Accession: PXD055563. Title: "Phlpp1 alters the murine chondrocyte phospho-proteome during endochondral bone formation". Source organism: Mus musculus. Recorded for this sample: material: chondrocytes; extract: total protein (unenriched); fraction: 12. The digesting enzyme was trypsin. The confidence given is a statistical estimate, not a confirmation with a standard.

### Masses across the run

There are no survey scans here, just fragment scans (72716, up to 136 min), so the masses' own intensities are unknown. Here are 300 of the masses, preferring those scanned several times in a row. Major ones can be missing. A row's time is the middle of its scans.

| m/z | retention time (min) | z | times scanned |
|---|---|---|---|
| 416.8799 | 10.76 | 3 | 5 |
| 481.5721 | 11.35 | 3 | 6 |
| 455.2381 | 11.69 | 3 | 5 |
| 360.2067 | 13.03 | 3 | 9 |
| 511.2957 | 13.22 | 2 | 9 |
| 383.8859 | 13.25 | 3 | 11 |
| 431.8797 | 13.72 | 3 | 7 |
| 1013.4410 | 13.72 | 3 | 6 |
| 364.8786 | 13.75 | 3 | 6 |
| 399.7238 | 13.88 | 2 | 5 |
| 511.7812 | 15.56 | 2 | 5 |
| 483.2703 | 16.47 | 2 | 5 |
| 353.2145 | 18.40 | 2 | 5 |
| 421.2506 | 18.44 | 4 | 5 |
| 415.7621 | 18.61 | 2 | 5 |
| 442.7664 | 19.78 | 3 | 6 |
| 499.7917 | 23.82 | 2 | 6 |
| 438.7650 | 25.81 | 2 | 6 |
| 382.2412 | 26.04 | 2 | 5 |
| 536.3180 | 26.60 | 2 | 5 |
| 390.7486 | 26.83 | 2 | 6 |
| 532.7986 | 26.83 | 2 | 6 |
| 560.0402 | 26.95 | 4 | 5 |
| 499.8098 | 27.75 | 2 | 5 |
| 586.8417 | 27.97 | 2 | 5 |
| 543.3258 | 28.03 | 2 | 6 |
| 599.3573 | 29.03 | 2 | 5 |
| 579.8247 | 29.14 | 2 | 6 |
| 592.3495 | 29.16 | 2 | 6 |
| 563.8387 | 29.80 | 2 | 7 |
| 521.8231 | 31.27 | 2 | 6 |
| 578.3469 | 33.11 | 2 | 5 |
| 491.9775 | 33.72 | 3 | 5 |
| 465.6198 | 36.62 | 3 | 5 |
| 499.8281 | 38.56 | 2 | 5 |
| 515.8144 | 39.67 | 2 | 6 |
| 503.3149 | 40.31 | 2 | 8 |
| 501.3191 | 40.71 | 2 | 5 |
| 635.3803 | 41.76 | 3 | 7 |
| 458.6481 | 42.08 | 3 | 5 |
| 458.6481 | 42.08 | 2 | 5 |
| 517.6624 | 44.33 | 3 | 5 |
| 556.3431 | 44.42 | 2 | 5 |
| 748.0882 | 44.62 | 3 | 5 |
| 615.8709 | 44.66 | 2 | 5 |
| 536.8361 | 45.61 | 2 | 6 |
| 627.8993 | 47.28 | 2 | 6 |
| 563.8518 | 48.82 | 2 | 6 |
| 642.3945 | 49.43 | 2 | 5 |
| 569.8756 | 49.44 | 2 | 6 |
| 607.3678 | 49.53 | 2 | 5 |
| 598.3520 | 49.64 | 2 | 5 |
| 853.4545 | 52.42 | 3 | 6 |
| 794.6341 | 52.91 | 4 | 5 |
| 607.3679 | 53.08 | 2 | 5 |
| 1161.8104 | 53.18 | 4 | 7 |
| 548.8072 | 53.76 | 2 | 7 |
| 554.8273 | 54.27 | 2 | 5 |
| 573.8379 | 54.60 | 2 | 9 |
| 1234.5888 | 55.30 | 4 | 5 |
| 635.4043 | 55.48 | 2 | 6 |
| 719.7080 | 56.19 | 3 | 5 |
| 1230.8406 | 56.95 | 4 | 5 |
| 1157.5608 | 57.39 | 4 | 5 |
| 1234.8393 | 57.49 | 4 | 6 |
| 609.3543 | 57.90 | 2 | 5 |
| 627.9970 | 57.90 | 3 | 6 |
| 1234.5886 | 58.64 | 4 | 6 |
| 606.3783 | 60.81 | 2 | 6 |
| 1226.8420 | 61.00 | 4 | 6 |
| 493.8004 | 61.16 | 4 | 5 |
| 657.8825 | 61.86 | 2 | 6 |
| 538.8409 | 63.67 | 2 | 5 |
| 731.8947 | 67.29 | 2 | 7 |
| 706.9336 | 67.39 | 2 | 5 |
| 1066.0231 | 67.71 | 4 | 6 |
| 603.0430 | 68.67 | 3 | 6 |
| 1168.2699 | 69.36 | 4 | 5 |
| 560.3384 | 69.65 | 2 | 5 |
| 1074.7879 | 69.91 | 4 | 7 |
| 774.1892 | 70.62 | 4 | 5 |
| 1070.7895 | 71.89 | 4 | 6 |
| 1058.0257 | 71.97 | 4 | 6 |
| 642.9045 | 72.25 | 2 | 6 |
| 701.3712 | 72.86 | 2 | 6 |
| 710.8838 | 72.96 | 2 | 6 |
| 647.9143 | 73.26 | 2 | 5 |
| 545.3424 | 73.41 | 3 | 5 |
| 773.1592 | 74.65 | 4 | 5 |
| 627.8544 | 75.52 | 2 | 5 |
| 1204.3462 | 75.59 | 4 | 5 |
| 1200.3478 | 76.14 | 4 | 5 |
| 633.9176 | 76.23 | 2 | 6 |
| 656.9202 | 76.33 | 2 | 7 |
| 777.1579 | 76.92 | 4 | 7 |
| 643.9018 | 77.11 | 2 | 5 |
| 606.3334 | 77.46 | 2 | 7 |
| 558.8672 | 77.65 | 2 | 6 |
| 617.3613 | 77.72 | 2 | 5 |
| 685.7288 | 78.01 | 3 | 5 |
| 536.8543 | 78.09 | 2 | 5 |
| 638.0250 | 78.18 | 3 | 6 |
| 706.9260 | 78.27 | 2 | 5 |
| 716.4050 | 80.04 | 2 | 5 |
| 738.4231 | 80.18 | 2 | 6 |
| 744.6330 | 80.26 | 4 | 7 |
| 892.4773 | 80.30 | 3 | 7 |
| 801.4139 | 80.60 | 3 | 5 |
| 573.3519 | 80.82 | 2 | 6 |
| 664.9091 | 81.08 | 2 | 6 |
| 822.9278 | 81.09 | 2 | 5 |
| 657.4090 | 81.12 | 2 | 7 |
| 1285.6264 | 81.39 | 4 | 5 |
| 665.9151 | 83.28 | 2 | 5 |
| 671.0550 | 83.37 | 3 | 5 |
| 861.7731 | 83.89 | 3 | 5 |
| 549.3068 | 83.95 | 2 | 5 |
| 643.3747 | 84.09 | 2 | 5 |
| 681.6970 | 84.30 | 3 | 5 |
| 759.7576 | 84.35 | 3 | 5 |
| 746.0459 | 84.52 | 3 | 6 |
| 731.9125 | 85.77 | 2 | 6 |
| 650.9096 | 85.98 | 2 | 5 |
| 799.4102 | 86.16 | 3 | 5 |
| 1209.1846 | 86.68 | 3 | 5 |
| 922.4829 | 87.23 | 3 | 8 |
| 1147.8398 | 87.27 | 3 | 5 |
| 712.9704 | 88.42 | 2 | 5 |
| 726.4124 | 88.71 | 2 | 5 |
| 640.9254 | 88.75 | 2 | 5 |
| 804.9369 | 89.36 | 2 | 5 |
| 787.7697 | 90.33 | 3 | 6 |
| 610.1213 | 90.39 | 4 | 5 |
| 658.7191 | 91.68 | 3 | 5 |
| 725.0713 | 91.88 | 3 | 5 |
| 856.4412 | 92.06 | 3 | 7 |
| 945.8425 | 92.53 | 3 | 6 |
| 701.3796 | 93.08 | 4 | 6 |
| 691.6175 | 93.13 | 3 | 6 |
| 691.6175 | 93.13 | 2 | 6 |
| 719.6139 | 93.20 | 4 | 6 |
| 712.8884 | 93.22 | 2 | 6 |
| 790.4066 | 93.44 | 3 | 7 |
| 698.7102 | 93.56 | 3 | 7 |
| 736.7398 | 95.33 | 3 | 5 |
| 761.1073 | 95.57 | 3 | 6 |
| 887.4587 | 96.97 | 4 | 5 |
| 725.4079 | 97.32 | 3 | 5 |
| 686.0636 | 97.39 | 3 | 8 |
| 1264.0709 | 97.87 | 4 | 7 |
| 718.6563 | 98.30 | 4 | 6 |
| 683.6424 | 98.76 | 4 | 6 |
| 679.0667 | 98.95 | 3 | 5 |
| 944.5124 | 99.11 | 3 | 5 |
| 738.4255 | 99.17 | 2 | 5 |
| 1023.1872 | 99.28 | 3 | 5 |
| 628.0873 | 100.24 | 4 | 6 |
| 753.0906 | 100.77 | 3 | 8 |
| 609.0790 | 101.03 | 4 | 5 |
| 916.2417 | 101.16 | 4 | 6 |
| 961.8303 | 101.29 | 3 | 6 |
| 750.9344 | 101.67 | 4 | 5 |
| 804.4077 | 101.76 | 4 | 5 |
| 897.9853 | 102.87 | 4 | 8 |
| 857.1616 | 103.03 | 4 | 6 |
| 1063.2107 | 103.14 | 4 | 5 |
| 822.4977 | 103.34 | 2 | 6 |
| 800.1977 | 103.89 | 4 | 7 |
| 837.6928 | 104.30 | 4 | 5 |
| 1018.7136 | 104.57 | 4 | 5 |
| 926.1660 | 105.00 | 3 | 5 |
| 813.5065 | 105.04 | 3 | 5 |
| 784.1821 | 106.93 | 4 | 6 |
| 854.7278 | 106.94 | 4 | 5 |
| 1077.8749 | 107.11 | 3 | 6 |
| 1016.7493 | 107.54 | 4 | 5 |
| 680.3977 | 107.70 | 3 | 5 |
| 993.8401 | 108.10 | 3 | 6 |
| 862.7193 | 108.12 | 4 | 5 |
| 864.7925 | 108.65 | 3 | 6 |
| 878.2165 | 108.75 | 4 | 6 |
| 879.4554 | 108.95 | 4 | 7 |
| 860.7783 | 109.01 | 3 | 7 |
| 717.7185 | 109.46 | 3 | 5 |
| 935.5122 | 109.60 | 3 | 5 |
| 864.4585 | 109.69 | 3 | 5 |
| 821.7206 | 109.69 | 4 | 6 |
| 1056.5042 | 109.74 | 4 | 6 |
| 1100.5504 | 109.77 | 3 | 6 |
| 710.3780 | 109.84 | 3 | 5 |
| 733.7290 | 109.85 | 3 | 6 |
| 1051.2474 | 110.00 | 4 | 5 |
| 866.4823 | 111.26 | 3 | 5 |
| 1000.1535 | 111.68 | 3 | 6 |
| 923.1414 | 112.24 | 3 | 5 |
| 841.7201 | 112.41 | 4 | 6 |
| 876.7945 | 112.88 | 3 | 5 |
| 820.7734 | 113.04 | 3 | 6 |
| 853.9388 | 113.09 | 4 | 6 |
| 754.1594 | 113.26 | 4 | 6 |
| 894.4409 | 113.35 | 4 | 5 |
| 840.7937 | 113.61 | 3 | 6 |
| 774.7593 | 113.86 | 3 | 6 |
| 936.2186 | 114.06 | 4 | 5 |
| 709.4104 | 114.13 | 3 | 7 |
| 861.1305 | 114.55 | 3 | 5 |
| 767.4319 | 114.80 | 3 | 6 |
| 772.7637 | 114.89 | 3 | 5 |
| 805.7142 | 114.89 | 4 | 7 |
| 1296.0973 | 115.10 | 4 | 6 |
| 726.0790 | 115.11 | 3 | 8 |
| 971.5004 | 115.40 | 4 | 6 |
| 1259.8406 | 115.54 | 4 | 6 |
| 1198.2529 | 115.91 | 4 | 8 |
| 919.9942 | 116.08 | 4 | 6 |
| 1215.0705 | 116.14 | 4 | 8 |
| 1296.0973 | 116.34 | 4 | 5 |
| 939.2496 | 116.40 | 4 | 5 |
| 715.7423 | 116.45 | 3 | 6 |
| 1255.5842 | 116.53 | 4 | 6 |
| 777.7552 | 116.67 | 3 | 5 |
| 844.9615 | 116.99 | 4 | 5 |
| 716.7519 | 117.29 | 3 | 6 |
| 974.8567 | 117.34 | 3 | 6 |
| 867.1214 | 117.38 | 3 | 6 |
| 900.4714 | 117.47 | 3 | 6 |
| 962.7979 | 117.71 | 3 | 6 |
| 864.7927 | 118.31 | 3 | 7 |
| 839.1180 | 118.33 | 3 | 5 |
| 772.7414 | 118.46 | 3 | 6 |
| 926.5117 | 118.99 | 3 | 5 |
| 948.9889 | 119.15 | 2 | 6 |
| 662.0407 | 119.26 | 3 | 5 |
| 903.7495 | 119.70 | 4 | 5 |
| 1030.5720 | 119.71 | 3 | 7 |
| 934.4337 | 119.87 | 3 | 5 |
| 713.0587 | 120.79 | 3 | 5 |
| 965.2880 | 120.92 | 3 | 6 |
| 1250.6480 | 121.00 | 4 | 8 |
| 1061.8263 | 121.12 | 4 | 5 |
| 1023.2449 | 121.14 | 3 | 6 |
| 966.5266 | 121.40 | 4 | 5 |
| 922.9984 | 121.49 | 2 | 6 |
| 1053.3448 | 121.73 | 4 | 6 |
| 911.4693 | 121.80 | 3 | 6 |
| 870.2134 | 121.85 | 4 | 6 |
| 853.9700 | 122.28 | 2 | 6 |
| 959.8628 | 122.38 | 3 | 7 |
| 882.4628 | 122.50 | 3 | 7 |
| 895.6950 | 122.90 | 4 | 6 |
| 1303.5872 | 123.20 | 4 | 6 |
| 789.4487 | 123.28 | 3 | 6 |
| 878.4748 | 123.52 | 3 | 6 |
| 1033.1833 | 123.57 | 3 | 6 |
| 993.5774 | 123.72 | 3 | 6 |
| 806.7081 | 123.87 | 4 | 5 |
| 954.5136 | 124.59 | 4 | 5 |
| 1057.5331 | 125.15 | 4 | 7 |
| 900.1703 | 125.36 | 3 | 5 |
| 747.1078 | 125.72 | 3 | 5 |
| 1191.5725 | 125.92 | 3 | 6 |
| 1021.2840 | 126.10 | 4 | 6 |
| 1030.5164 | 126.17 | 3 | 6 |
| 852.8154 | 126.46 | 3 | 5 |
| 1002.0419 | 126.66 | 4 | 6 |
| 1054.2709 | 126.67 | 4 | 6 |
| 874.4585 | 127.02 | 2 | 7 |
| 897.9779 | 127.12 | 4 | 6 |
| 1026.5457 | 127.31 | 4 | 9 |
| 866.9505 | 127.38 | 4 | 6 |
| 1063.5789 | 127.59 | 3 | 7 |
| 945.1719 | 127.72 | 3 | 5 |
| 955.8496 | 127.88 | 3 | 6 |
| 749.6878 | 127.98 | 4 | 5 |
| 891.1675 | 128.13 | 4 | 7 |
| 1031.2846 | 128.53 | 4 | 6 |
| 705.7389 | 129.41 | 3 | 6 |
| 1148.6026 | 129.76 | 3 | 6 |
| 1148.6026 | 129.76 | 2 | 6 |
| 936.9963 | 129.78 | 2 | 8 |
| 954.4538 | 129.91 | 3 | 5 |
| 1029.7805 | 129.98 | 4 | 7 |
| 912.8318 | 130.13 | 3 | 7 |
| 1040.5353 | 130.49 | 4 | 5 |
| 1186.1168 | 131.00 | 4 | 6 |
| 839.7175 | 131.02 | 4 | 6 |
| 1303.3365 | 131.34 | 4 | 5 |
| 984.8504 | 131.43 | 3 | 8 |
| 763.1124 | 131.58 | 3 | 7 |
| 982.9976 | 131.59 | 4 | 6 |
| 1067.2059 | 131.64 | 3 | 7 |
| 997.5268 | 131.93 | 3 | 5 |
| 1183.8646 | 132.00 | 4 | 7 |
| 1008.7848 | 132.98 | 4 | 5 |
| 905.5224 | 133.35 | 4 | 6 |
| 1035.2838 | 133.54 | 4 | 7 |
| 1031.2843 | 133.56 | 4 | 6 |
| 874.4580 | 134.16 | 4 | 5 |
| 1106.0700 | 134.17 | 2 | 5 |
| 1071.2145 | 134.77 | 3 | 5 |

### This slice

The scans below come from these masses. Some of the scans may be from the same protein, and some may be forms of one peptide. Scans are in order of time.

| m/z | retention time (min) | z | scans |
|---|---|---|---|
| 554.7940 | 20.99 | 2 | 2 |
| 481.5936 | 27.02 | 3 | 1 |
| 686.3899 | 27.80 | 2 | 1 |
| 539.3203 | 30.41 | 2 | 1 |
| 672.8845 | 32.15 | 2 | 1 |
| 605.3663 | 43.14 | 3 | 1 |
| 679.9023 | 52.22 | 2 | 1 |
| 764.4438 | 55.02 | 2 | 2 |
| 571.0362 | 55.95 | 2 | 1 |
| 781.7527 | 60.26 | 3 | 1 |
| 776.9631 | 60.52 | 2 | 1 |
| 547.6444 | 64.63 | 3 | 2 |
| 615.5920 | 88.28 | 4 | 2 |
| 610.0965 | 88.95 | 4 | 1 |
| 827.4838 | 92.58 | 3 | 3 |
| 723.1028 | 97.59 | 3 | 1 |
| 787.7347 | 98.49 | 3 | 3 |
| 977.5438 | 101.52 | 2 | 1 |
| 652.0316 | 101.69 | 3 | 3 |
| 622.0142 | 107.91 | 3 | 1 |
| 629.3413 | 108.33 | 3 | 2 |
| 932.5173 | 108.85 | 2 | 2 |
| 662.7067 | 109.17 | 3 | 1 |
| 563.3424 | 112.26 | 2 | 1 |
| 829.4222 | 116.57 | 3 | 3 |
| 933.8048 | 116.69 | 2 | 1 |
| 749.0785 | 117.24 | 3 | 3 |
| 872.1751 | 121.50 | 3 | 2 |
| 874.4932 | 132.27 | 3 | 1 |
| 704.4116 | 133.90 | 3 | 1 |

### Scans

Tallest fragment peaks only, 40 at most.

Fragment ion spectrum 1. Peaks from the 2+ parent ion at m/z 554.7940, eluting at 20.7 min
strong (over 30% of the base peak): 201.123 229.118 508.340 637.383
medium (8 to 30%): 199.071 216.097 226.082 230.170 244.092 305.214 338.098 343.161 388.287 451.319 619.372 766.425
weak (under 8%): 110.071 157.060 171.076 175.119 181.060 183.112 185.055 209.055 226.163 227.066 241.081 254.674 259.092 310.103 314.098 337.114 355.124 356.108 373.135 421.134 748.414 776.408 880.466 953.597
Likeliest peptide: VENEEGK(tmtpro)
Confidence: 0.99
Protein: Activator of 90 kDa heat shock protein ATPase homolog 1 (Ahsa1, Q8BK64)
Peak identities:
  451.319 y1
  508.340 y2
  637.383 y3
  766.425 y4
  880.466 y5
  229.118 b2
  343.161 b3
  619.372 y3-H2O
  748.414 y4-H2O
  201.123 a2
  216.097 int. EN-CO
  226.082 int. EN-H2O
  241.081 int. EE-H2O
  244.092 int. EN
  259.092 int. EE
  355.124 int. ENE-H2O
  373.135 int. ENE
  305.214 intact tag

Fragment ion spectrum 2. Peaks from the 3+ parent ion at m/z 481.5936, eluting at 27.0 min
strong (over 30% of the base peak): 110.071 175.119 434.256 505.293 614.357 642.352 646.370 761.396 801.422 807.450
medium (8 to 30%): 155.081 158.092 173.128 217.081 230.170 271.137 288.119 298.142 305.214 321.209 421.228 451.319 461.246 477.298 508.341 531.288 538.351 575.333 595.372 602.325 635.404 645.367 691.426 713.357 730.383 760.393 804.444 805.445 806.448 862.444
Likeliest peptide: (tmtpro)-EAHAQALQDR
Confidence: 0.99
Protein: Rootletin (Crocc, Q8CJ40)
Peak identities:
  175.119 y1
  531.288 y4
  602.325 y5
  730.383 y6
  801.422 y7
  434.256 b1
  505.293 b2
  642.352 b3
  421.228 b5++
  158.092 y1-NH3
  713.357 y6-NH3
  477.298 a2
  614.357 a3
  271.137 int. AQA
  110.071 H immonium
  305.214 intact tag

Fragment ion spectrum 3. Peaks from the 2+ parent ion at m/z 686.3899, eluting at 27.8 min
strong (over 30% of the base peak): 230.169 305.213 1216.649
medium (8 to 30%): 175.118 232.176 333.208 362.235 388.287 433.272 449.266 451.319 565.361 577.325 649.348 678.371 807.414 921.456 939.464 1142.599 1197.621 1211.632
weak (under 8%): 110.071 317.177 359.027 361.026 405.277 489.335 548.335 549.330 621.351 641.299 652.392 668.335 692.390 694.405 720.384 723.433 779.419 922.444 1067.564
Likeliest peptide: (tmtpro)-GSQTENK(tmtpro)
Confidence: 0.95
Protein: Sesquipedalian-2 (Pheta2, Q14B98)
Peak identities:
  451.319 y1
  565.361 y2
  694.405 y3
  362.235 b1
  449.266 b2
  577.325 b3
  678.371 b4
  807.414 b5
  921.456 b6
  548.335 y2-NH3
  549.330 a3
  779.419 a5
  305.213 intact tag

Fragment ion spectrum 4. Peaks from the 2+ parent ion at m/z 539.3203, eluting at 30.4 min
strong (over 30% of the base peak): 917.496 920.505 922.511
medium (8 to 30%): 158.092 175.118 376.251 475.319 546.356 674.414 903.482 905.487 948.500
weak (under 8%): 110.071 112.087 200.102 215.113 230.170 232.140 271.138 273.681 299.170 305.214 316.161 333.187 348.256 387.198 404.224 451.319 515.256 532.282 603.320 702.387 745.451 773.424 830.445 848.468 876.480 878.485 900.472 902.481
Likeliest peptide: (tmtpro)-AVAQATGR
Confidence: 0.99
Protein: DNA ligase 1 (Lig1, P37913)
Peak identities:
  175.118 y1
  232.140 y2
  333.187 y3
  404.224 y4
  532.282 y5
  603.320 y6
  702.387 y7
  376.251 b1
  475.319 b2
  546.356 b3
  674.414 b4
  745.451 b5
  158.092 y1-NH3
  215.113 y2-NH3
  316.161 y3-NH3
  387.198 y4-NH3
  515.256 y5-NH3
  348.256 a1
  271.138 int. AQA
  299.170 int. VAQ
  112.087 R-NH3 immonium
  305.214 intact tag

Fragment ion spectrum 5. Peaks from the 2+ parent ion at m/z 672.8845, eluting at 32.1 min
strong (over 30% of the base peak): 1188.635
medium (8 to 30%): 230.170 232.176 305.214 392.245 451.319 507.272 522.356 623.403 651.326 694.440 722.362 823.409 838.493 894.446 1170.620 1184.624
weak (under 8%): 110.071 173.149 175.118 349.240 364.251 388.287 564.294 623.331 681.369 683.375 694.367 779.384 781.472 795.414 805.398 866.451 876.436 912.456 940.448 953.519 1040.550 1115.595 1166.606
Likeliest peptide: (tmtpro)-SDGSATAK(tmtpro)
Confidence: 0.99
Protein: E3 ubiquitin-protein ligase RBBP6 (Rbbp6, P97868)
Peak identities:
  451.319 y1
  522.356 y2
  623.403 y3
  694.440 y4
  781.472 y5
  838.493 y6
  953.519 y7
  392.245 b1
  507.272 b2
  564.294 b3
  651.326 b4
  722.362 b5
  823.409 b6
  894.446 b7
  805.398 b6-H2O
  876.436 b7-H2O
  364.251 a1
  623.331 a4
  694.367 a5
  795.414 a6
  866.451 a7
  305.214 intact tag

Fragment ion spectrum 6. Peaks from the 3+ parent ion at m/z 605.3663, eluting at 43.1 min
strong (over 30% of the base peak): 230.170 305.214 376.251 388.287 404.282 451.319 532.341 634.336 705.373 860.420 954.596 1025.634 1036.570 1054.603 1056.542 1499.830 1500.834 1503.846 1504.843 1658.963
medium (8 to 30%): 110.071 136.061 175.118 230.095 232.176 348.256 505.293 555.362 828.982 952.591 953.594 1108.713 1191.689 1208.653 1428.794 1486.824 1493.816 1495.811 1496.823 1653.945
Likeliest peptide: (tmtpro)-AEEAPEK(tmtpro)K(tmtpro)
Confidence: 0.99
Protein: Serine/threonine-protein phosphatase 1 regulatory subunit 10 (Ppp1r10, Q80W00)
Peak identities:
  451.319 y1
  555.362 y4++
  376.251 b1
  505.293 b2
  634.336 b3
  705.373 b4
  348.256 a1
  305.214 intact tag

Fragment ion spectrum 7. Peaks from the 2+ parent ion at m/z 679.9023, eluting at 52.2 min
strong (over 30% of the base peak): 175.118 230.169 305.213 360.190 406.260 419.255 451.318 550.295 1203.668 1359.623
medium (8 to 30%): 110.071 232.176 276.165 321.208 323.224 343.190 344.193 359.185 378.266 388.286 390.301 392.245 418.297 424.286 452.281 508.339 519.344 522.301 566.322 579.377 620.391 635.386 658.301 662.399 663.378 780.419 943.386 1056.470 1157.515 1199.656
Likeliest peptide: (tmtpro)-TLTC(cam)AGK(tmtpro)
Confidence: 0.99
Protein: Transmembrane protein 181A (Tmem181a, A0A338P7C9)
Peak identities:
  451.318 y1
  508.339 y2
  579.377 y3
  406.260 b1
  519.344 b2
  620.391 b3
  780.419 b4
  378.266 a1
  305.213 intact tag

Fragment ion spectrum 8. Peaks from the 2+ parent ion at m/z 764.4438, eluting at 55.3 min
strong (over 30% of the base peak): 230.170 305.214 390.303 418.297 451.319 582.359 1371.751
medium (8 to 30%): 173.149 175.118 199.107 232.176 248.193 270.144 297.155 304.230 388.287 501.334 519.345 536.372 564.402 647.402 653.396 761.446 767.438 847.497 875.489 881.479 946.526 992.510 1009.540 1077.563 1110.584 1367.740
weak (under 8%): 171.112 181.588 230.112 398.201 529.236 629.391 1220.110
Likeliest peptide: (tmtpro)-ITQNNAMK(tmtpro)
Confidence: 0.99
Protein: U1 small nuclear ribonucleoprotein A (Snrpa, Q62189)
Peak identities:
  451.319 y1
  582.359 y2
  653.396 y3
  767.438 y4
  881.479 y5
  1009.540 y6
  1110.584 y7
  418.297 b1
  519.345 b2
  647.402 b3
  761.446 b4
  875.489 b5
  946.526 b6
  1077.563 b7
  992.510 y6-NH3
  501.334 b2-H2O
  629.391 b3-H2O
  390.303 a1
  847.497 a5
  230.112 int. TQ
  305.214 intact tag

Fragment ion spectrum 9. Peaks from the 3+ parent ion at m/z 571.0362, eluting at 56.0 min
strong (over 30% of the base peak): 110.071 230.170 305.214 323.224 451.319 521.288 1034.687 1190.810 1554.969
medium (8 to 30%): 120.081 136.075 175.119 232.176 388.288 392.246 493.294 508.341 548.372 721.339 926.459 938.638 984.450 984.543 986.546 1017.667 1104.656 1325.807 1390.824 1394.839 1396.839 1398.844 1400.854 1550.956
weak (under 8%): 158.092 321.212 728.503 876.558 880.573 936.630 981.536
Likeliest peptide: (tmtpro)-SEPPLK(tmtpro)K(tmtpro)
Confidence: 0.85
Protein: E3 ubiquitin-protein ligase RBBP6 (Rbbp6, P97868)
Peak identities:
  451.319 y1
  1190.810 y5
  392.246 b1
  521.288 b2
  493.294 a2
  305.214 intact tag

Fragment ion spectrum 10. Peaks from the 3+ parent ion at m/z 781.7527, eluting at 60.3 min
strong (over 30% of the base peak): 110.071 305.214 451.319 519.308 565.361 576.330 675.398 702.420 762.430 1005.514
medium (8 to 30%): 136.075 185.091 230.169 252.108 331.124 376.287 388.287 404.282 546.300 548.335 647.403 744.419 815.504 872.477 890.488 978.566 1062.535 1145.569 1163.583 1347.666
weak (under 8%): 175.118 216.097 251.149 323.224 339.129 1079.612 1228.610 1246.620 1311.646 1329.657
Likeliest peptide: (tmtpro)-VDGVSQDGTTTYIHNK(tmtpro)
Confidence: 0.99
Protein: Transmembrane protein 181A (Tmem181a, A0A338P7C9)
Peak identities:
  451.319 y1
  565.361 y2
  702.420 y3
  815.504 y4
  978.566 y5
  1079.612 y6
  404.282 b1
  519.308 b2
  576.330 b3
  675.398 b4
  762.430 b5
  890.488 b6
  1005.514 b7
  1062.535 b8
  1163.583 b9
  744.419 b5-H2O
  872.477 b6-H2O
  1145.569 b9-H2O
  1246.620 b10-H2O
  1347.666 b11-H2O
  376.287 a1
  548.335 a3
  647.403 a4
  216.097 int. SQ
  251.149 int. IH
  252.108 int. HN
  331.124 int. SQD
  110.071 H immonium
  136.075 Y immonium
  305.214 intact tag

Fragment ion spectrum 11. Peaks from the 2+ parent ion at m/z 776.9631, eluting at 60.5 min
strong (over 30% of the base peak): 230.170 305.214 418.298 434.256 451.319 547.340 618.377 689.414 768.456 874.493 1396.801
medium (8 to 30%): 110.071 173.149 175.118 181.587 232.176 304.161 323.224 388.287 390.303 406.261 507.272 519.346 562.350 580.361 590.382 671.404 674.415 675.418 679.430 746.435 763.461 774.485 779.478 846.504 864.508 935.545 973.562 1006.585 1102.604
Likeliest peptide: (tmtpro)-ELAAGQVEK(tmtpro)
Confidence: 0.99
Protein: E3 ubiquitin-protein ligase RBBP6 (Rbbp6, P97868)
Peak identities:
  451.319 y1
  580.361 y2
  679.430 y3
  864.508 y5
  935.545 y6
  1006.585 y7
  434.256 b1
  547.340 b2
  618.377 b3
  689.414 b4
  746.435 b5
  874.493 b6
  973.562 b7
  1102.604 b8
  562.350 y2-H2O
  846.504 y5-H2O
  671.404 b4-H2O
  406.261 a1
  519.346 a2
  590.382 a3
  768.456 parent-NH3++
  305.214 intact tag

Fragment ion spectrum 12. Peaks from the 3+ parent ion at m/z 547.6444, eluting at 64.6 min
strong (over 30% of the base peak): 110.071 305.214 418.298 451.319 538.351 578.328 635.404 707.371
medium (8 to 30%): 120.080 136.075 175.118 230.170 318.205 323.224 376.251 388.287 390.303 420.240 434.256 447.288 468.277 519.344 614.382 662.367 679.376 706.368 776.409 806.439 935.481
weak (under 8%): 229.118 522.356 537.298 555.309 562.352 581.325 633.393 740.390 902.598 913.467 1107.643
Likeliest peptide: (tmtpro)-AAMEVEAPSK(tmtpro)
Confidence: 0.99
Protein: Uncharacterized protein C11orf98 homolog (Q9D937)
Peak identities:
  451.319 y1
  538.351 y2
  635.404 y3
  318.205 y3++
  376.251 b1
  447.288 b2
  578.328 b3
  707.371 b4
  806.439 b5
  935.481 b6
  679.376 a4
  229.118 int. EV
  305.214 intact tag

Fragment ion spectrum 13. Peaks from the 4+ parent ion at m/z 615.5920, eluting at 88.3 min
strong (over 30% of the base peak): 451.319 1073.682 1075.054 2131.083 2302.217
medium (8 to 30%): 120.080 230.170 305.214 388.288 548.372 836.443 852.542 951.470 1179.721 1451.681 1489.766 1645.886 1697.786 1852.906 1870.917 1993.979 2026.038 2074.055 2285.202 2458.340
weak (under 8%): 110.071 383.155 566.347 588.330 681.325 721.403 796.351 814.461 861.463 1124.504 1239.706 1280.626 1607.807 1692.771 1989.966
Likeliest peptide: (tmtpro)-K(tmtpro)DVVELTDDTFDK(tmtpro) and a sodium ion in place of a proton (+21.982 Da), position not fixed by the fragments
Confidence: 0.90
Protein: Protein disulfide-isomerase A6 (Pdia6, Q922R8)
Peak identities:
  451.319 y1
  566.347 y2
  814.461 y4
  951.470 y5
  1280.626 y8
  1607.807 y11
  852.542 b2
  1179.721 b5
  1645.886 b9
  120.080 F immonium
  305.214 intact tag

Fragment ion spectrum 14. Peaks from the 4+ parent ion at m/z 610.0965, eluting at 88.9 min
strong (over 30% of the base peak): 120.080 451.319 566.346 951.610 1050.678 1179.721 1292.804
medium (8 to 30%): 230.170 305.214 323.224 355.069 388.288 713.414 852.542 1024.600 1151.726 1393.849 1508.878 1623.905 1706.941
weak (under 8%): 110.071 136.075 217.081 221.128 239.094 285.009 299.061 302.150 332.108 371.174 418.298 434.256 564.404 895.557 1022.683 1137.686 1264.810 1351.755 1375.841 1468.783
Compared with scan 13, this peptide measures about 21.98 Da lighter. Shared peaks include that scan's b2, b5, y1 and y2. Shifted by that mass: scan 13's b9 to 1623.905.
Likeliest peptide: (tmtpro)-K(tmtpro)DVVELTDDTFDK(tmtpro)
Confidence: 0.99
Protein: Protein disulfide-isomerase A6 (Pdia6, Q922R8)
Peak identities:
  451.319 y1
  566.346 y2
  713.414 y3
  852.542 b2
  951.610 b3
  1050.678 b4
  1179.721 b5
  1292.804 b6
  1393.849 b7
  1508.878 b8
  1623.905 b9
  1375.841 b7-H2O
  1706.941 b10-H2O
  1022.683 a4
  1151.726 a5
  1264.810 a6
  217.081 int. TD
  332.108 int. TDD
  120.080 F immonium
  305.214 intact tag

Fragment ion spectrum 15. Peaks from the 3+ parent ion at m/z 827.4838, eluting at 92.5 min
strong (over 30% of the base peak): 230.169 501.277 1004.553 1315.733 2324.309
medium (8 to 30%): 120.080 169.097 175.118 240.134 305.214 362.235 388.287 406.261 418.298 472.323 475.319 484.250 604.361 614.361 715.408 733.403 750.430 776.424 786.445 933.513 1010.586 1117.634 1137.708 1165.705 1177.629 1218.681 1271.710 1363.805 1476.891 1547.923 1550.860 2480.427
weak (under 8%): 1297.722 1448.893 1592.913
Likeliest peptide: (tmtpro)-GLEEK(tmtpro)PTIAFATIPAASR
Confidence: 0.99
Protein: Forkhead box protein K1 (Foxk1, P42128)
Peak identities:
  175.118 y1
  501.277 y5
  614.361 y6
  715.408 y7
  786.445 y8
  933.513 y9
  1004.553 y10
  1117.634 y11
  1218.681 y12
  1315.733 y13
  362.235 b1
  475.319 b2
  604.361 b3
  733.403 b4
  1165.705 b5
  1363.805 b7
  1476.891 b8
  1547.923 b9
  484.250 y5-NH3
  1297.722 y13-H2O
  1137.708 a5
  1448.893 a8
  2480.427 parent
  169.097 int. PA
  240.134 int. PAA
  120.080 F immonium
  305.214 intact tag

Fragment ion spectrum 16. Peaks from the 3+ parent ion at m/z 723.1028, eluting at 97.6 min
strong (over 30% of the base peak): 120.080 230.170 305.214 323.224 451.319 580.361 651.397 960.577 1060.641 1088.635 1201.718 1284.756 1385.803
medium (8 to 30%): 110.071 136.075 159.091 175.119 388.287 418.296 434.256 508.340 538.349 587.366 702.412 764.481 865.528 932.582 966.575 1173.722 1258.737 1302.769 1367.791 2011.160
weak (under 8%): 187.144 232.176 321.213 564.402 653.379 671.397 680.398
Likeliest peptide: (tmtpro)-RGLSIEQLTTLAEK(tmtpro)
Confidence: 0.99
Protein: Signal transducer and activator of transcription 3 (Stat3, P42227)
Peak identities:
  451.319 y1
  580.361 y2
  651.397 y3
  764.481 y4
  865.528 y5
  966.575 y6
  960.577 b6
  1088.635 b7
  1201.718 b8
  1302.769 b9
  702.412 b10++
  1284.756 b9-H2O
  1385.803 b10-H2O
  932.582 a6
  1060.641 a7
  1173.722 a8
  305.214 intact tag

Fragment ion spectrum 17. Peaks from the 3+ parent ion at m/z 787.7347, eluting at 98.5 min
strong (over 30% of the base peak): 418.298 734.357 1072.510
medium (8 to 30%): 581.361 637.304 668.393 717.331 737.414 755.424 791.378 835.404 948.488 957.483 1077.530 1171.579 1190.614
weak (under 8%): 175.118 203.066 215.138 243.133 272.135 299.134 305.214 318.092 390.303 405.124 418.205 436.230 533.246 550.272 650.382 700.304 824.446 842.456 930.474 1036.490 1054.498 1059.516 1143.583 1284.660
Likeliest peptide: (tmtpro)-LYSSSDDVIELTPSNFNR
Confidence: 0.99
Protein: Protein disulfide-isomerase A6 (Pdia6, Q922R8)
Peak identities:
  175.118 y1
  436.230 y3
  550.272 y4
  637.304 y5
  734.357 y6
  835.404 y7
  418.205 y7++
  948.488 y8
  1077.530 y9
  1190.614 y10
  418.298 b1
  581.361 b2
  668.393 b3
  755.424 b4
  842.456 b5
  957.483 b6
  1072.510 b7
  1171.579 b8
  1284.660 b9
  272.135 y2-NH3
  533.246 y4-NH3
  717.331 y6-NH3
  930.474 y8-H2O
  1059.516 y9-H2O
  650.382 b3-H2O
  737.414 b4-H2O
  824.446 b5-H2O
  1054.498 b7-H2O
  390.303 a1
  1143.583 a8
  203.066 int. SD
  215.138 int. LT
  243.133 int. IE
  299.134 int. PSN
  318.092 int. SDD
  405.124 int. SSDD
  305.214 intact tag

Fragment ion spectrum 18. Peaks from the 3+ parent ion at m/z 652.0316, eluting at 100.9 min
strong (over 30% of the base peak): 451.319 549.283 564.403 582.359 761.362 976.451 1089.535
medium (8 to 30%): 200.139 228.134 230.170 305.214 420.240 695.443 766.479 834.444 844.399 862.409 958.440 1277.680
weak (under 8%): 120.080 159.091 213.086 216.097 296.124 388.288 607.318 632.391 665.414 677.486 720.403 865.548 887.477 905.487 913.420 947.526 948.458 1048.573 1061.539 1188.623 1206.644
Likeliest peptide: (tmtpro)-DEPDTNLVALMK(tmtpro)
Confidence: 0.99
Protein: Activator of 90 kDa heat shock protein ATPase homolog 1 (Ahsa1, Q8BK64)
Peak identities:
  451.319 y1
  582.359 y2
  695.443 y3
  766.479 y4
  865.548 y5
  420.240 b1
  549.283 b2
  761.362 b4
  862.409 b5
  976.451 b6
  1089.535 b7
  844.399 b5-H2O
  958.440 b6-H2O
  948.458 a6
  1061.539 a7
  200.139 int. NL-CO
  213.086 int. PD
  216.097 int. TN
  228.134 int. NL
  305.214 intact tag

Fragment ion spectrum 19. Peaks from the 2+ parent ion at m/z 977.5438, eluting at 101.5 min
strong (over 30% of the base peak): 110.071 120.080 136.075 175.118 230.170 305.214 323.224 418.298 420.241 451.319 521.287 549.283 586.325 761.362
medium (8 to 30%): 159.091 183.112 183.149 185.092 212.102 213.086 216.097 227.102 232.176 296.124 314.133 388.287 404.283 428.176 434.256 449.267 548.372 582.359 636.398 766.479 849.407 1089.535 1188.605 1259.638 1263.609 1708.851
The same neutral mass as scan 18, in a different charge state. The peaks in common include scan 18's b1, b2, b4, b7, y1, y2 and y4.
Likeliest peptide: (tmtpro)-DEPDTNLVALMK(tmtpro)
Confidence: 0.99
Protein: Activator of 90 kDa heat shock protein ATPase homolog 1 (Ahsa1, Q8BK64)
Peak identities:
  451.319 y1
  582.359 y2
  766.479 y4
  420.241 b1
  549.283 b2
  761.362 b4
  1089.535 b7
  1188.605 b8
  1259.638 b9
  521.287 a2
  296.124 int. PDT-H2O
  314.133 int. PDT
  428.176 int. PDTN
  305.214 intact tag

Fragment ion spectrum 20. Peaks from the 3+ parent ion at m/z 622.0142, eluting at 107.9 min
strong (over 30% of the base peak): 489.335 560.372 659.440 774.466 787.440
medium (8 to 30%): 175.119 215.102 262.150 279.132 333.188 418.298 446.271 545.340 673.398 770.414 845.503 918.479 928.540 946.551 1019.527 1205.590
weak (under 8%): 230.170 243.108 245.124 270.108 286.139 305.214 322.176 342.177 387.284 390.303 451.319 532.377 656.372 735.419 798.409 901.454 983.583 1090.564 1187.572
Likeliest peptide: (tmtpro)-LAAVDATMNQVLASR
Confidence: 0.99
Protein: a variant or close relative of Protein disulfide-isomerase A6 (Pdia6, Q922R8)
Peak identities:
  175.119 y1
  262.150 y2
  333.188 y3
  446.271 y4
  545.340 y5
  673.398 y6
  787.440 y7
  918.479 y8
  1019.527 y9
  1090.564 y10
  1205.590 y11
  418.298 b1
  489.335 b2
  560.372 b3
  659.440 b4
  774.466 b5
  845.503 b6
  946.551 b7
  245.124 y2-NH3
  656.372 y6-NH3
  770.414 y7-NH3
  901.454 y8-NH3
  1187.572 y11-H2O
  928.540 b7-H2O
  390.303 a1
  532.377 a3
  215.102 int. VD
  243.108 int. NQ
  286.139 int. AVD
  342.177 int. NQV
  305.214 intact tag

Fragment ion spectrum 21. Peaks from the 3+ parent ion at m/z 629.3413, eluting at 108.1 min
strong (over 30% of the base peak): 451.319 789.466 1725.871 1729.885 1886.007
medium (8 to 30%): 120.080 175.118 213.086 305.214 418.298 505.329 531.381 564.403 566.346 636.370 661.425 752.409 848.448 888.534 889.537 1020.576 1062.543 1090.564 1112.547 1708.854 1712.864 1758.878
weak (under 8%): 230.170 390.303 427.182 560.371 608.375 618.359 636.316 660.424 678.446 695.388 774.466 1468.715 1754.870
Likeliest peptide: no confident match

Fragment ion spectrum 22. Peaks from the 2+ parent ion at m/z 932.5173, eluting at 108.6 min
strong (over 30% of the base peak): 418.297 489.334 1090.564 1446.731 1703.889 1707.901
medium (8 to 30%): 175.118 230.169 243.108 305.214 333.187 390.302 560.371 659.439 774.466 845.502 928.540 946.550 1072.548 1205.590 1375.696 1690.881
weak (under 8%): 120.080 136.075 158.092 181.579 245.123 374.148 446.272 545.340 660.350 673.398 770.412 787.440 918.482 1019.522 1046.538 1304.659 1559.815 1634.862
The same neutral mass as scan 20, in a different charge state. Recurring here: scan 20's y4, y5, y6, y7, y8, y9, y10 and y11.
Likeliest peptide: (tmtpro)-LAAVDATMNQVLASR
Confidence: 0.99
Protein: a variant or close relative of Protein disulfide-isomerase A6 (Pdia6, Q922R8)
Peak identities:
  175.118 y1
  333.187 y3
  446.272 y4
  545.340 y5
  673.398 y6
  787.440 y7
  918.482 y8
  1019.522 y9
  1090.564 y10
  1205.590 y11
  1304.659 y12
  1375.696 y13
  1446.731 y14
  418.297 b1
  489.334 b2
  560.371 b3
  659.439 b4
  774.466 b5
  845.502 b6
  946.550 b7
  158.092 y1-NH3
  245.123 y2-NH3
  770.412 y7-NH3
  1072.548 y10-H2O
  928.540 b7-H2O
  390.302 a1
  243.108 int. NQ
  374.148 int. MNQ
  305.214 intact tag

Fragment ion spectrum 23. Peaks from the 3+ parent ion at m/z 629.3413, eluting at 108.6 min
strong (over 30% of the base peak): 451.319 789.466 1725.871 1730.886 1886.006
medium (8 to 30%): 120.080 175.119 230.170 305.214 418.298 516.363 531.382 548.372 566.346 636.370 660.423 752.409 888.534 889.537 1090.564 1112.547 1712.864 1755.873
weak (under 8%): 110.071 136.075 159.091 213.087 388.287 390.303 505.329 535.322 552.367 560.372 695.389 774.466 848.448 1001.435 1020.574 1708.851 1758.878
Likeliest peptide: no reliable match

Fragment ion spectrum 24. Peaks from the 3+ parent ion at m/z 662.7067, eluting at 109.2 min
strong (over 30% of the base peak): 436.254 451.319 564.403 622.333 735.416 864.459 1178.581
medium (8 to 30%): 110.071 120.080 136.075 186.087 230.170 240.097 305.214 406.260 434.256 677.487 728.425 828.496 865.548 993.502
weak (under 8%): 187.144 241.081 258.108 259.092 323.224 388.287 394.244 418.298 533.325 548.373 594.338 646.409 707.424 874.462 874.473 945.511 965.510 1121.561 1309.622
Likeliest peptide: (tmtpro)-MWLEEQGMILK(tmtpro)
Confidence: 0.99
Protein: DNA ligase 1 (Lig1, P37913)
Peak identities:
  451.319 y1
  564.403 y2
  677.487 y3
  865.548 y5
  436.254 b1
  622.333 b2
  735.416 b3
  864.459 b4
  993.502 b5
  1121.561 b6
  1178.581 b7
  1309.622 b8
  594.338 a2
  707.424 a3
  965.510 a5
  186.087 int. QG
  240.097 int. EQ-H2O
  241.081 int. EE-H2O
  258.108 int. EQ
  259.092 int. EE
  305.214 intact tag

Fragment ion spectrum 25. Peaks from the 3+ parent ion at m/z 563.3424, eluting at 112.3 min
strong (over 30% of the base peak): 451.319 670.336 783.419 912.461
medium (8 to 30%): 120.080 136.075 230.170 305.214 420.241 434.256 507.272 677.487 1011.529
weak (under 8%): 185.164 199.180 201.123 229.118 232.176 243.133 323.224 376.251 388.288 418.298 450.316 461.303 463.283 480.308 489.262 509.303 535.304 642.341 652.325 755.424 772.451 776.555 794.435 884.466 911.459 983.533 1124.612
Likeliest peptide: (tmtpro)-N(deam)SYLEVLLK(tmtpro)
Confidence: 0.99
Protein: Protein disulfide-isomerase A6 (Pdia6, Q922R8)
Peak identities:
  451.319 y1
  677.487 y3
  776.555 y4
  420.241 b1
  507.272 b2
  670.336 b3
  783.419 b4
  912.461 b5
  1011.529 b6
  1124.612 b7
  489.262 b2-H2O
  652.325 b3-H2O
  642.341 a3
  755.424 a4
  884.466 a5
  983.533 a6
  201.123 int. EV-CO
  229.118 int. EV
  243.133 int. LE
  136.075 Y immonium
  305.214 intact tag

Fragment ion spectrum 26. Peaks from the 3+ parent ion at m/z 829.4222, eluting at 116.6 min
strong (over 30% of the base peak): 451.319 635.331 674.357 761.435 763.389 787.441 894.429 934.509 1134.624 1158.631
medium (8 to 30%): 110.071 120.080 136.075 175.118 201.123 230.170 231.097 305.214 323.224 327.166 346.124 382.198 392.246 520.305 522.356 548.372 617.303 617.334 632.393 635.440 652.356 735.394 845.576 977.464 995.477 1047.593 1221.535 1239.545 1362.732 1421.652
Likeliest peptide: (tmtpro)-SQDQMTEDLSLFLGNNTIR
Confidence: 0.99
Protein: Zinc finger CCCH domain-containing protein 14 (Zc3h14, Q8BJ05)
Peak identities:
  175.118 y1
  617.334 y5
  674.357 y6
  787.441 y7
  934.509 y8
  1047.593 y9
  1134.624 y10
  1362.732 y12
  392.246 b1
  520.305 b2
  635.331 b3
  763.389 b4
  894.429 b5
  995.477 b6
  1239.545 b8
  977.464 b6-H2O
  1221.535 b8-H2O
  1421.652 b10-H2O
  735.394 a4
  201.123 int. LS
  231.097 int. TE
  346.124 int. TED
  120.080 F immonium
  305.214 intact tag
Probable second peptide in the scan: (tmtpro)-DVLEPTQALAAGAVPILAK(tmtpro)/3 at m/z 829.17, with y1 451.319, y2 522.356, b3 632.393, y3 635.440, b4 761.435, y5 845.576, b8 1158.631

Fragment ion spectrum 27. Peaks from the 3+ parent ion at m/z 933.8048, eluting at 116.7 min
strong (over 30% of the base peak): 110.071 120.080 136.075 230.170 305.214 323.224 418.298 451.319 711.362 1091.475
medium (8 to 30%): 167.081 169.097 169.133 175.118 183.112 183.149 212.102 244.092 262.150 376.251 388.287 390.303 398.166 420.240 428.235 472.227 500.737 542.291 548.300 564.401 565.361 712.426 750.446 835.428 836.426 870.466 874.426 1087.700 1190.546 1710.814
Likeliest peptide: (tmtpro)-DQYYC(cam)GVLYFTGSDIFNK(tmtpro) selected as M+1
Confidence: 0.99
Protein: DNA polymerase beta (Polb, Q8K409)
Peak identities:
  451.319 y1
  565.361 y2
  712.426 y3
  420.240 b1
  548.300 b2
  711.362 b3
  874.426 b4
  1091.475 b6
  1190.546 b7
  120.080 F immonium
  136.075 Y immonium
  305.214 intact tag

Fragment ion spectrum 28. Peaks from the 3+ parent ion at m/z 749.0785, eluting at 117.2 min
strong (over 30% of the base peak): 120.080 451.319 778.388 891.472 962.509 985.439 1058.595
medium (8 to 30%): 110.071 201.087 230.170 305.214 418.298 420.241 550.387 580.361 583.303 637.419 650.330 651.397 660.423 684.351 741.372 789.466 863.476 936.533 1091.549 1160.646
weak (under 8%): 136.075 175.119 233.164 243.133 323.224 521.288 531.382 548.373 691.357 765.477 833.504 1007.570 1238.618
Likeliest peptide: (tmtpro)-DTEQIAEFLEQSVK(tmtpro)
Confidence: 0.99
Protein: DNA ligase 1 (Lig1, P37913)
Peak identities:
  451.319 y1
  550.387 y2
  637.419 y3
  765.477 y4
  420.241 b1
  521.288 b2
  650.330 b3
  778.388 b4
  891.472 b5
  962.509 b6
  1091.549 b7
  1238.618 b8
  863.476 a5
  201.087 int. AE
  243.133 int. LE
  120.080 F immonium
  305.214 intact tag

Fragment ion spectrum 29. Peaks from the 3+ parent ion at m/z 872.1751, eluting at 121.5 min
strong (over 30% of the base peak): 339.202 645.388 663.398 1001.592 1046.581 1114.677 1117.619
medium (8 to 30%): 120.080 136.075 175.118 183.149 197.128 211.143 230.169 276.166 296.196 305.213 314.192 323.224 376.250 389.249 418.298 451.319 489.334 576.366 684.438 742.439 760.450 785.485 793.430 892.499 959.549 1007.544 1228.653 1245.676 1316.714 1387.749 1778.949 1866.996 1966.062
Likeliest peptide: (tmtpro)-ALSSPLQLLAAQASSSTPVVITR
Confidence: 0.99
Protein: Forkhead box protein K1 (Foxk1, P42128)
Peak identities:
  175.118 y1
  276.166 y2
  389.249 y3
  684.438 y6
  785.485 y7
  959.549 y9
  1046.581 y10
  1117.619 y11
  1245.676 y12
  1316.714 y13
  1387.749 y14
  376.250 b1
  489.334 b2
  576.366 b3
  663.398 b4
  760.450 b5
  1001.592 b7
  1114.677 b8
  1228.653 y12-NH3
  645.388 b4-H2O
  742.439 b5-H2O
  183.149 int. PL-CO
  197.128 int. PV
  211.143 int. PL
  296.196 int. PVV
  339.202 int. PLQ
  305.213 intact tag

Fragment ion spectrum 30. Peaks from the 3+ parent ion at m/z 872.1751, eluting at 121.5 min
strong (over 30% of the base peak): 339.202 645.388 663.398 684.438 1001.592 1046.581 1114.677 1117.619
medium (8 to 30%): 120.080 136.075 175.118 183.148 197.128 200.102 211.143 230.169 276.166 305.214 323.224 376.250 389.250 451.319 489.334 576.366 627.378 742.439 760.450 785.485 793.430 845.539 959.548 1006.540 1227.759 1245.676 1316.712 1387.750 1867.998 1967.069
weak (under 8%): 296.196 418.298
Same precursor as scan 29 and at about the same time. The peaks in common include that scan's y6, y7, y9, y10, y11, y12, y13 and y14.
Likeliest peptide: (tmtpro)-ALSSPLQLLAAQASSSTPVVITR
Confidence: 0.99
Protein: Forkhead box protein K1 (Foxk1, P42128)
Peak identities:
  175.118 y1
  276.166 y2
  389.250 y3
  684.438 y6
  785.485 y7
  959.548 y9
  1046.581 y10
  1117.619 y11
  1245.676 y12
  1316.712 y13
  1387.750 y14
  376.250 b1
  489.334 b2
  576.366 b3
  663.398 b4
  760.450 b5
  1001.592 b7
  1114.677 b8
  1227.759 b9
  645.388 b4-H2O
  742.439 b5-H2O
  183.148 int. PL-CO
  197.128 int. PV
  200.102 int. AQ
  211.143 int. PL
  296.196 int. PVV
  339.202 int. PLQ
  305.214 intact tag

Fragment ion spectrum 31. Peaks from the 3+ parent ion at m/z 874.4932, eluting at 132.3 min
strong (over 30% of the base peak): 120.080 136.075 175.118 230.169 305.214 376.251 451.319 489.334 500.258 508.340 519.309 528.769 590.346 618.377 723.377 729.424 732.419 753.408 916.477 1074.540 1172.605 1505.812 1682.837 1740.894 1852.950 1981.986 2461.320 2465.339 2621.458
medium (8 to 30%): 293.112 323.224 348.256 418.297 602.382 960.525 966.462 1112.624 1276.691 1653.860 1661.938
Likeliest peptide: (tmtpro)-AIENIDTLTNLESLFLGK(tmtpro) with a sodium ion in place of a proton (+21.982 Da) (unlocalised)
Confidence: 0.90
Protein: Protein phosphatase 1 regulatory subunit 7 (Ppp1r7, Q3UM45)
Peak identities:
  451.319 y1
  508.340 y2
  1661.938 y12
  376.251 b1
  489.334 b2
  618.377 b3
  732.419 b4
  960.525 b6
  1653.860 b12
  1740.894 b13
  348.256 a1
  2621.458 parent
  120.080 F immonium
  305.214 intact tag

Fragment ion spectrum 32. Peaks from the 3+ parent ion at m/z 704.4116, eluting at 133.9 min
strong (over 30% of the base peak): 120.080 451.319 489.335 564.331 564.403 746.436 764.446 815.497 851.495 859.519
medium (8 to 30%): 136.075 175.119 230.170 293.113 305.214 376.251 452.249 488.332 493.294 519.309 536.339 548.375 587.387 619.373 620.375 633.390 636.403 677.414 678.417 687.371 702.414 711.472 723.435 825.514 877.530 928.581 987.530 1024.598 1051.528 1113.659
Likeliest peptide: (tmtpro)-AIFSQFGQILDILVSR
Confidence: 0.99
Protein: U1 small nuclear ribonucleoprotein A (Snrpa, Q62189)
Peak identities:
  175.119 y1
  587.387 y5
  702.414 y6
  815.497 y7
  928.581 y8
  1113.659 y10
  376.251 b1
  489.335 b2
  636.403 b3
  723.435 b4
  851.495 b5
  120.080 F immonium
  305.214 intact tag

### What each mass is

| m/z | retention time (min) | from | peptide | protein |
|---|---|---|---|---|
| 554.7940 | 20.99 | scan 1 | VENEEGK(tmtpro) | Ahsa1 |
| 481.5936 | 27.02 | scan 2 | (tmtpro)-EAHAQALQDR | Crocc |
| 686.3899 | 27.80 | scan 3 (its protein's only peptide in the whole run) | (tmtpro)-GSQTENK(tmtpro) | Pheta2 (rests on one peptide) |
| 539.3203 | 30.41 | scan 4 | (tmtpro)-AVAQATGR | Lig1 |
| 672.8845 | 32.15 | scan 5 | (tmtpro)-SDGSATAK(tmtpro) | Rbbp6 |
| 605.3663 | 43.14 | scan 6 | (tmtpro)-AEEAPEK(tmtpro)K(tmtpro) | Ppp1r10 |
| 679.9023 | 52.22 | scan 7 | (tmtpro)-TLTC(cam)AGK(tmtpro) | Tmem181a |
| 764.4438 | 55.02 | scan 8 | (tmtpro)-ITQNNAMK(tmtpro) | Snrpa |
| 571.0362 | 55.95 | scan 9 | (tmtpro)-SEPPLK(tmtpro)K(tmtpro) | Rbbp6 |
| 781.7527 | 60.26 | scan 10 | (tmtpro)-VDGVSQDGTTTYIHNK(tmtpro) | Tmem181a |
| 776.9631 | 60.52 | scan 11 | (tmtpro)-ELAAGQVEK(tmtpro) | Rbbp6 |
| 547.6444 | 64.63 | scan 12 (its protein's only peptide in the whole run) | (tmtpro)-AAMEVEAPSK(tmtpro) | Uncharacterized protein C11orf98 homolog (Q9D937) (rests on one peptide) |
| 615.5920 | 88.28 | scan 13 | (tmtpro)-K(tmtpro)DVVELTDDTFDK(tmtpro) plus a sodium ion in place of a proton (+21.982 Da), site not determined | Pdia6 |
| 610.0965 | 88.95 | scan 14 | (tmtpro)-K(tmtpro)DVVELTDDTFDK(tmtpro) | Pdia6 |
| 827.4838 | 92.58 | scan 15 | (tmtpro)-GLEEK(tmtpro)PTIAFATIPAASR | Foxk1 |
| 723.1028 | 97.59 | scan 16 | (tmtpro)-RGLSIEQLTTLAEK(tmtpro) | Stat3 |
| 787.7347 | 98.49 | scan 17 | (tmtpro)-LYSSSDDVIELTPSNFNR | Pdia6 |
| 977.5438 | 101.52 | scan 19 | (tmtpro)-DEPDTNLVALMK(tmtpro) | Ahsa1 |
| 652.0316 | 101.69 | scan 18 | (tmtpro)-DEPDTNLVALMK(tmtpro) | Ahsa1 |
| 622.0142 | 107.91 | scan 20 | (tmtpro)-LAAVDATMNQVLASR | a variant or close relative of Pdia6 |
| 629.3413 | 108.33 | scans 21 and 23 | no label | - |
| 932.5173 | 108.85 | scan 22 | (tmtpro)-LAAVDATMNQVLASR | a variant or close relative of Pdia6 |
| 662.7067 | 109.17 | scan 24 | (tmtpro)-MWLEEQGMILK(tmtpro) | Lig1 |
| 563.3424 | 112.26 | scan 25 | (tmtpro)-N(deam)SYLEVLLK(tmtpro) | Pdia6 |
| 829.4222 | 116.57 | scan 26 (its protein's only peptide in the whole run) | (tmtpro)-SQDQMTEDLSLFLGNNTIR | Zc3h14 (rests on one peptide) |
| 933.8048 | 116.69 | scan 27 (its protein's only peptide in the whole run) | (tmtpro)-DQYYC(cam)GVLYFTGSDIFNK(tmtpro) selected as M+1 | Polb (rests on one peptide) |
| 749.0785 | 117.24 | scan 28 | (tmtpro)-DTEQIAEFLEQSVK(tmtpro) | Lig1 |
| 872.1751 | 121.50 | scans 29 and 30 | (tmtpro)-ALSSPLQLLAAQASSSTPVVITR | Foxk1 |
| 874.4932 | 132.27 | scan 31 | (tmtpro)-AIENIDTLTNLESLFLGK(tmtpro) with a sodium ion in place of a proton (+21.982 Da) (unlocalised) | Ppp1r7 |
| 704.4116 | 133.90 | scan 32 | (tmtpro)-AIFSQFGQILDILVSR | Snrpa |

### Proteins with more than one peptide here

- Scans 1, 18 and 19: 2 peptides of Activator of 90 kDa heat shock protein ATPase homolog 1 (Ahsa1, Q8BK64). These scans cover residues 49-55 and 126-137 of its 338 residues.
- Scans 4, 24 and 28: 3 peptides of DNA ligase 1 (Lig1, P37913). These scans cover residues 355-362, 492-502 and 701-714 of its 916 residues.
- Scans 5, 9 and 11: 3 peptides of E3 ubiquitin-protein ligase RBBP6 (Rbbp6, P97868). These scans cover residues 1024-1031, 1056-1062 and 1601-1609 of its 1790 residues.
- Scans 7 and 10: 2 peptides of Transmembrane protein 181A (Tmem181a, A0A338P7C9). These scans cover residues 140-155 and 162-168 of its 515 residues.
- Scans 8 and 32: 2 peptides of U1 small nuclear ribonucleoprotein A (Snrpa, Q62189). These scans cover residues 38-53 and 274-281 of its 287 residues.
- Scans 13, 14, 17, 20, 22 and 25: 4 peptides of Protein disulfide-isomerase A6 (Pdia6, Q922R8) or of its close relatives.
- Scans 15, 29 and 30: 2 peptides of Forkhead box protein K1 (Foxk1, P42128). These scans cover residues 552-569 and 627-649 of its 719 residues.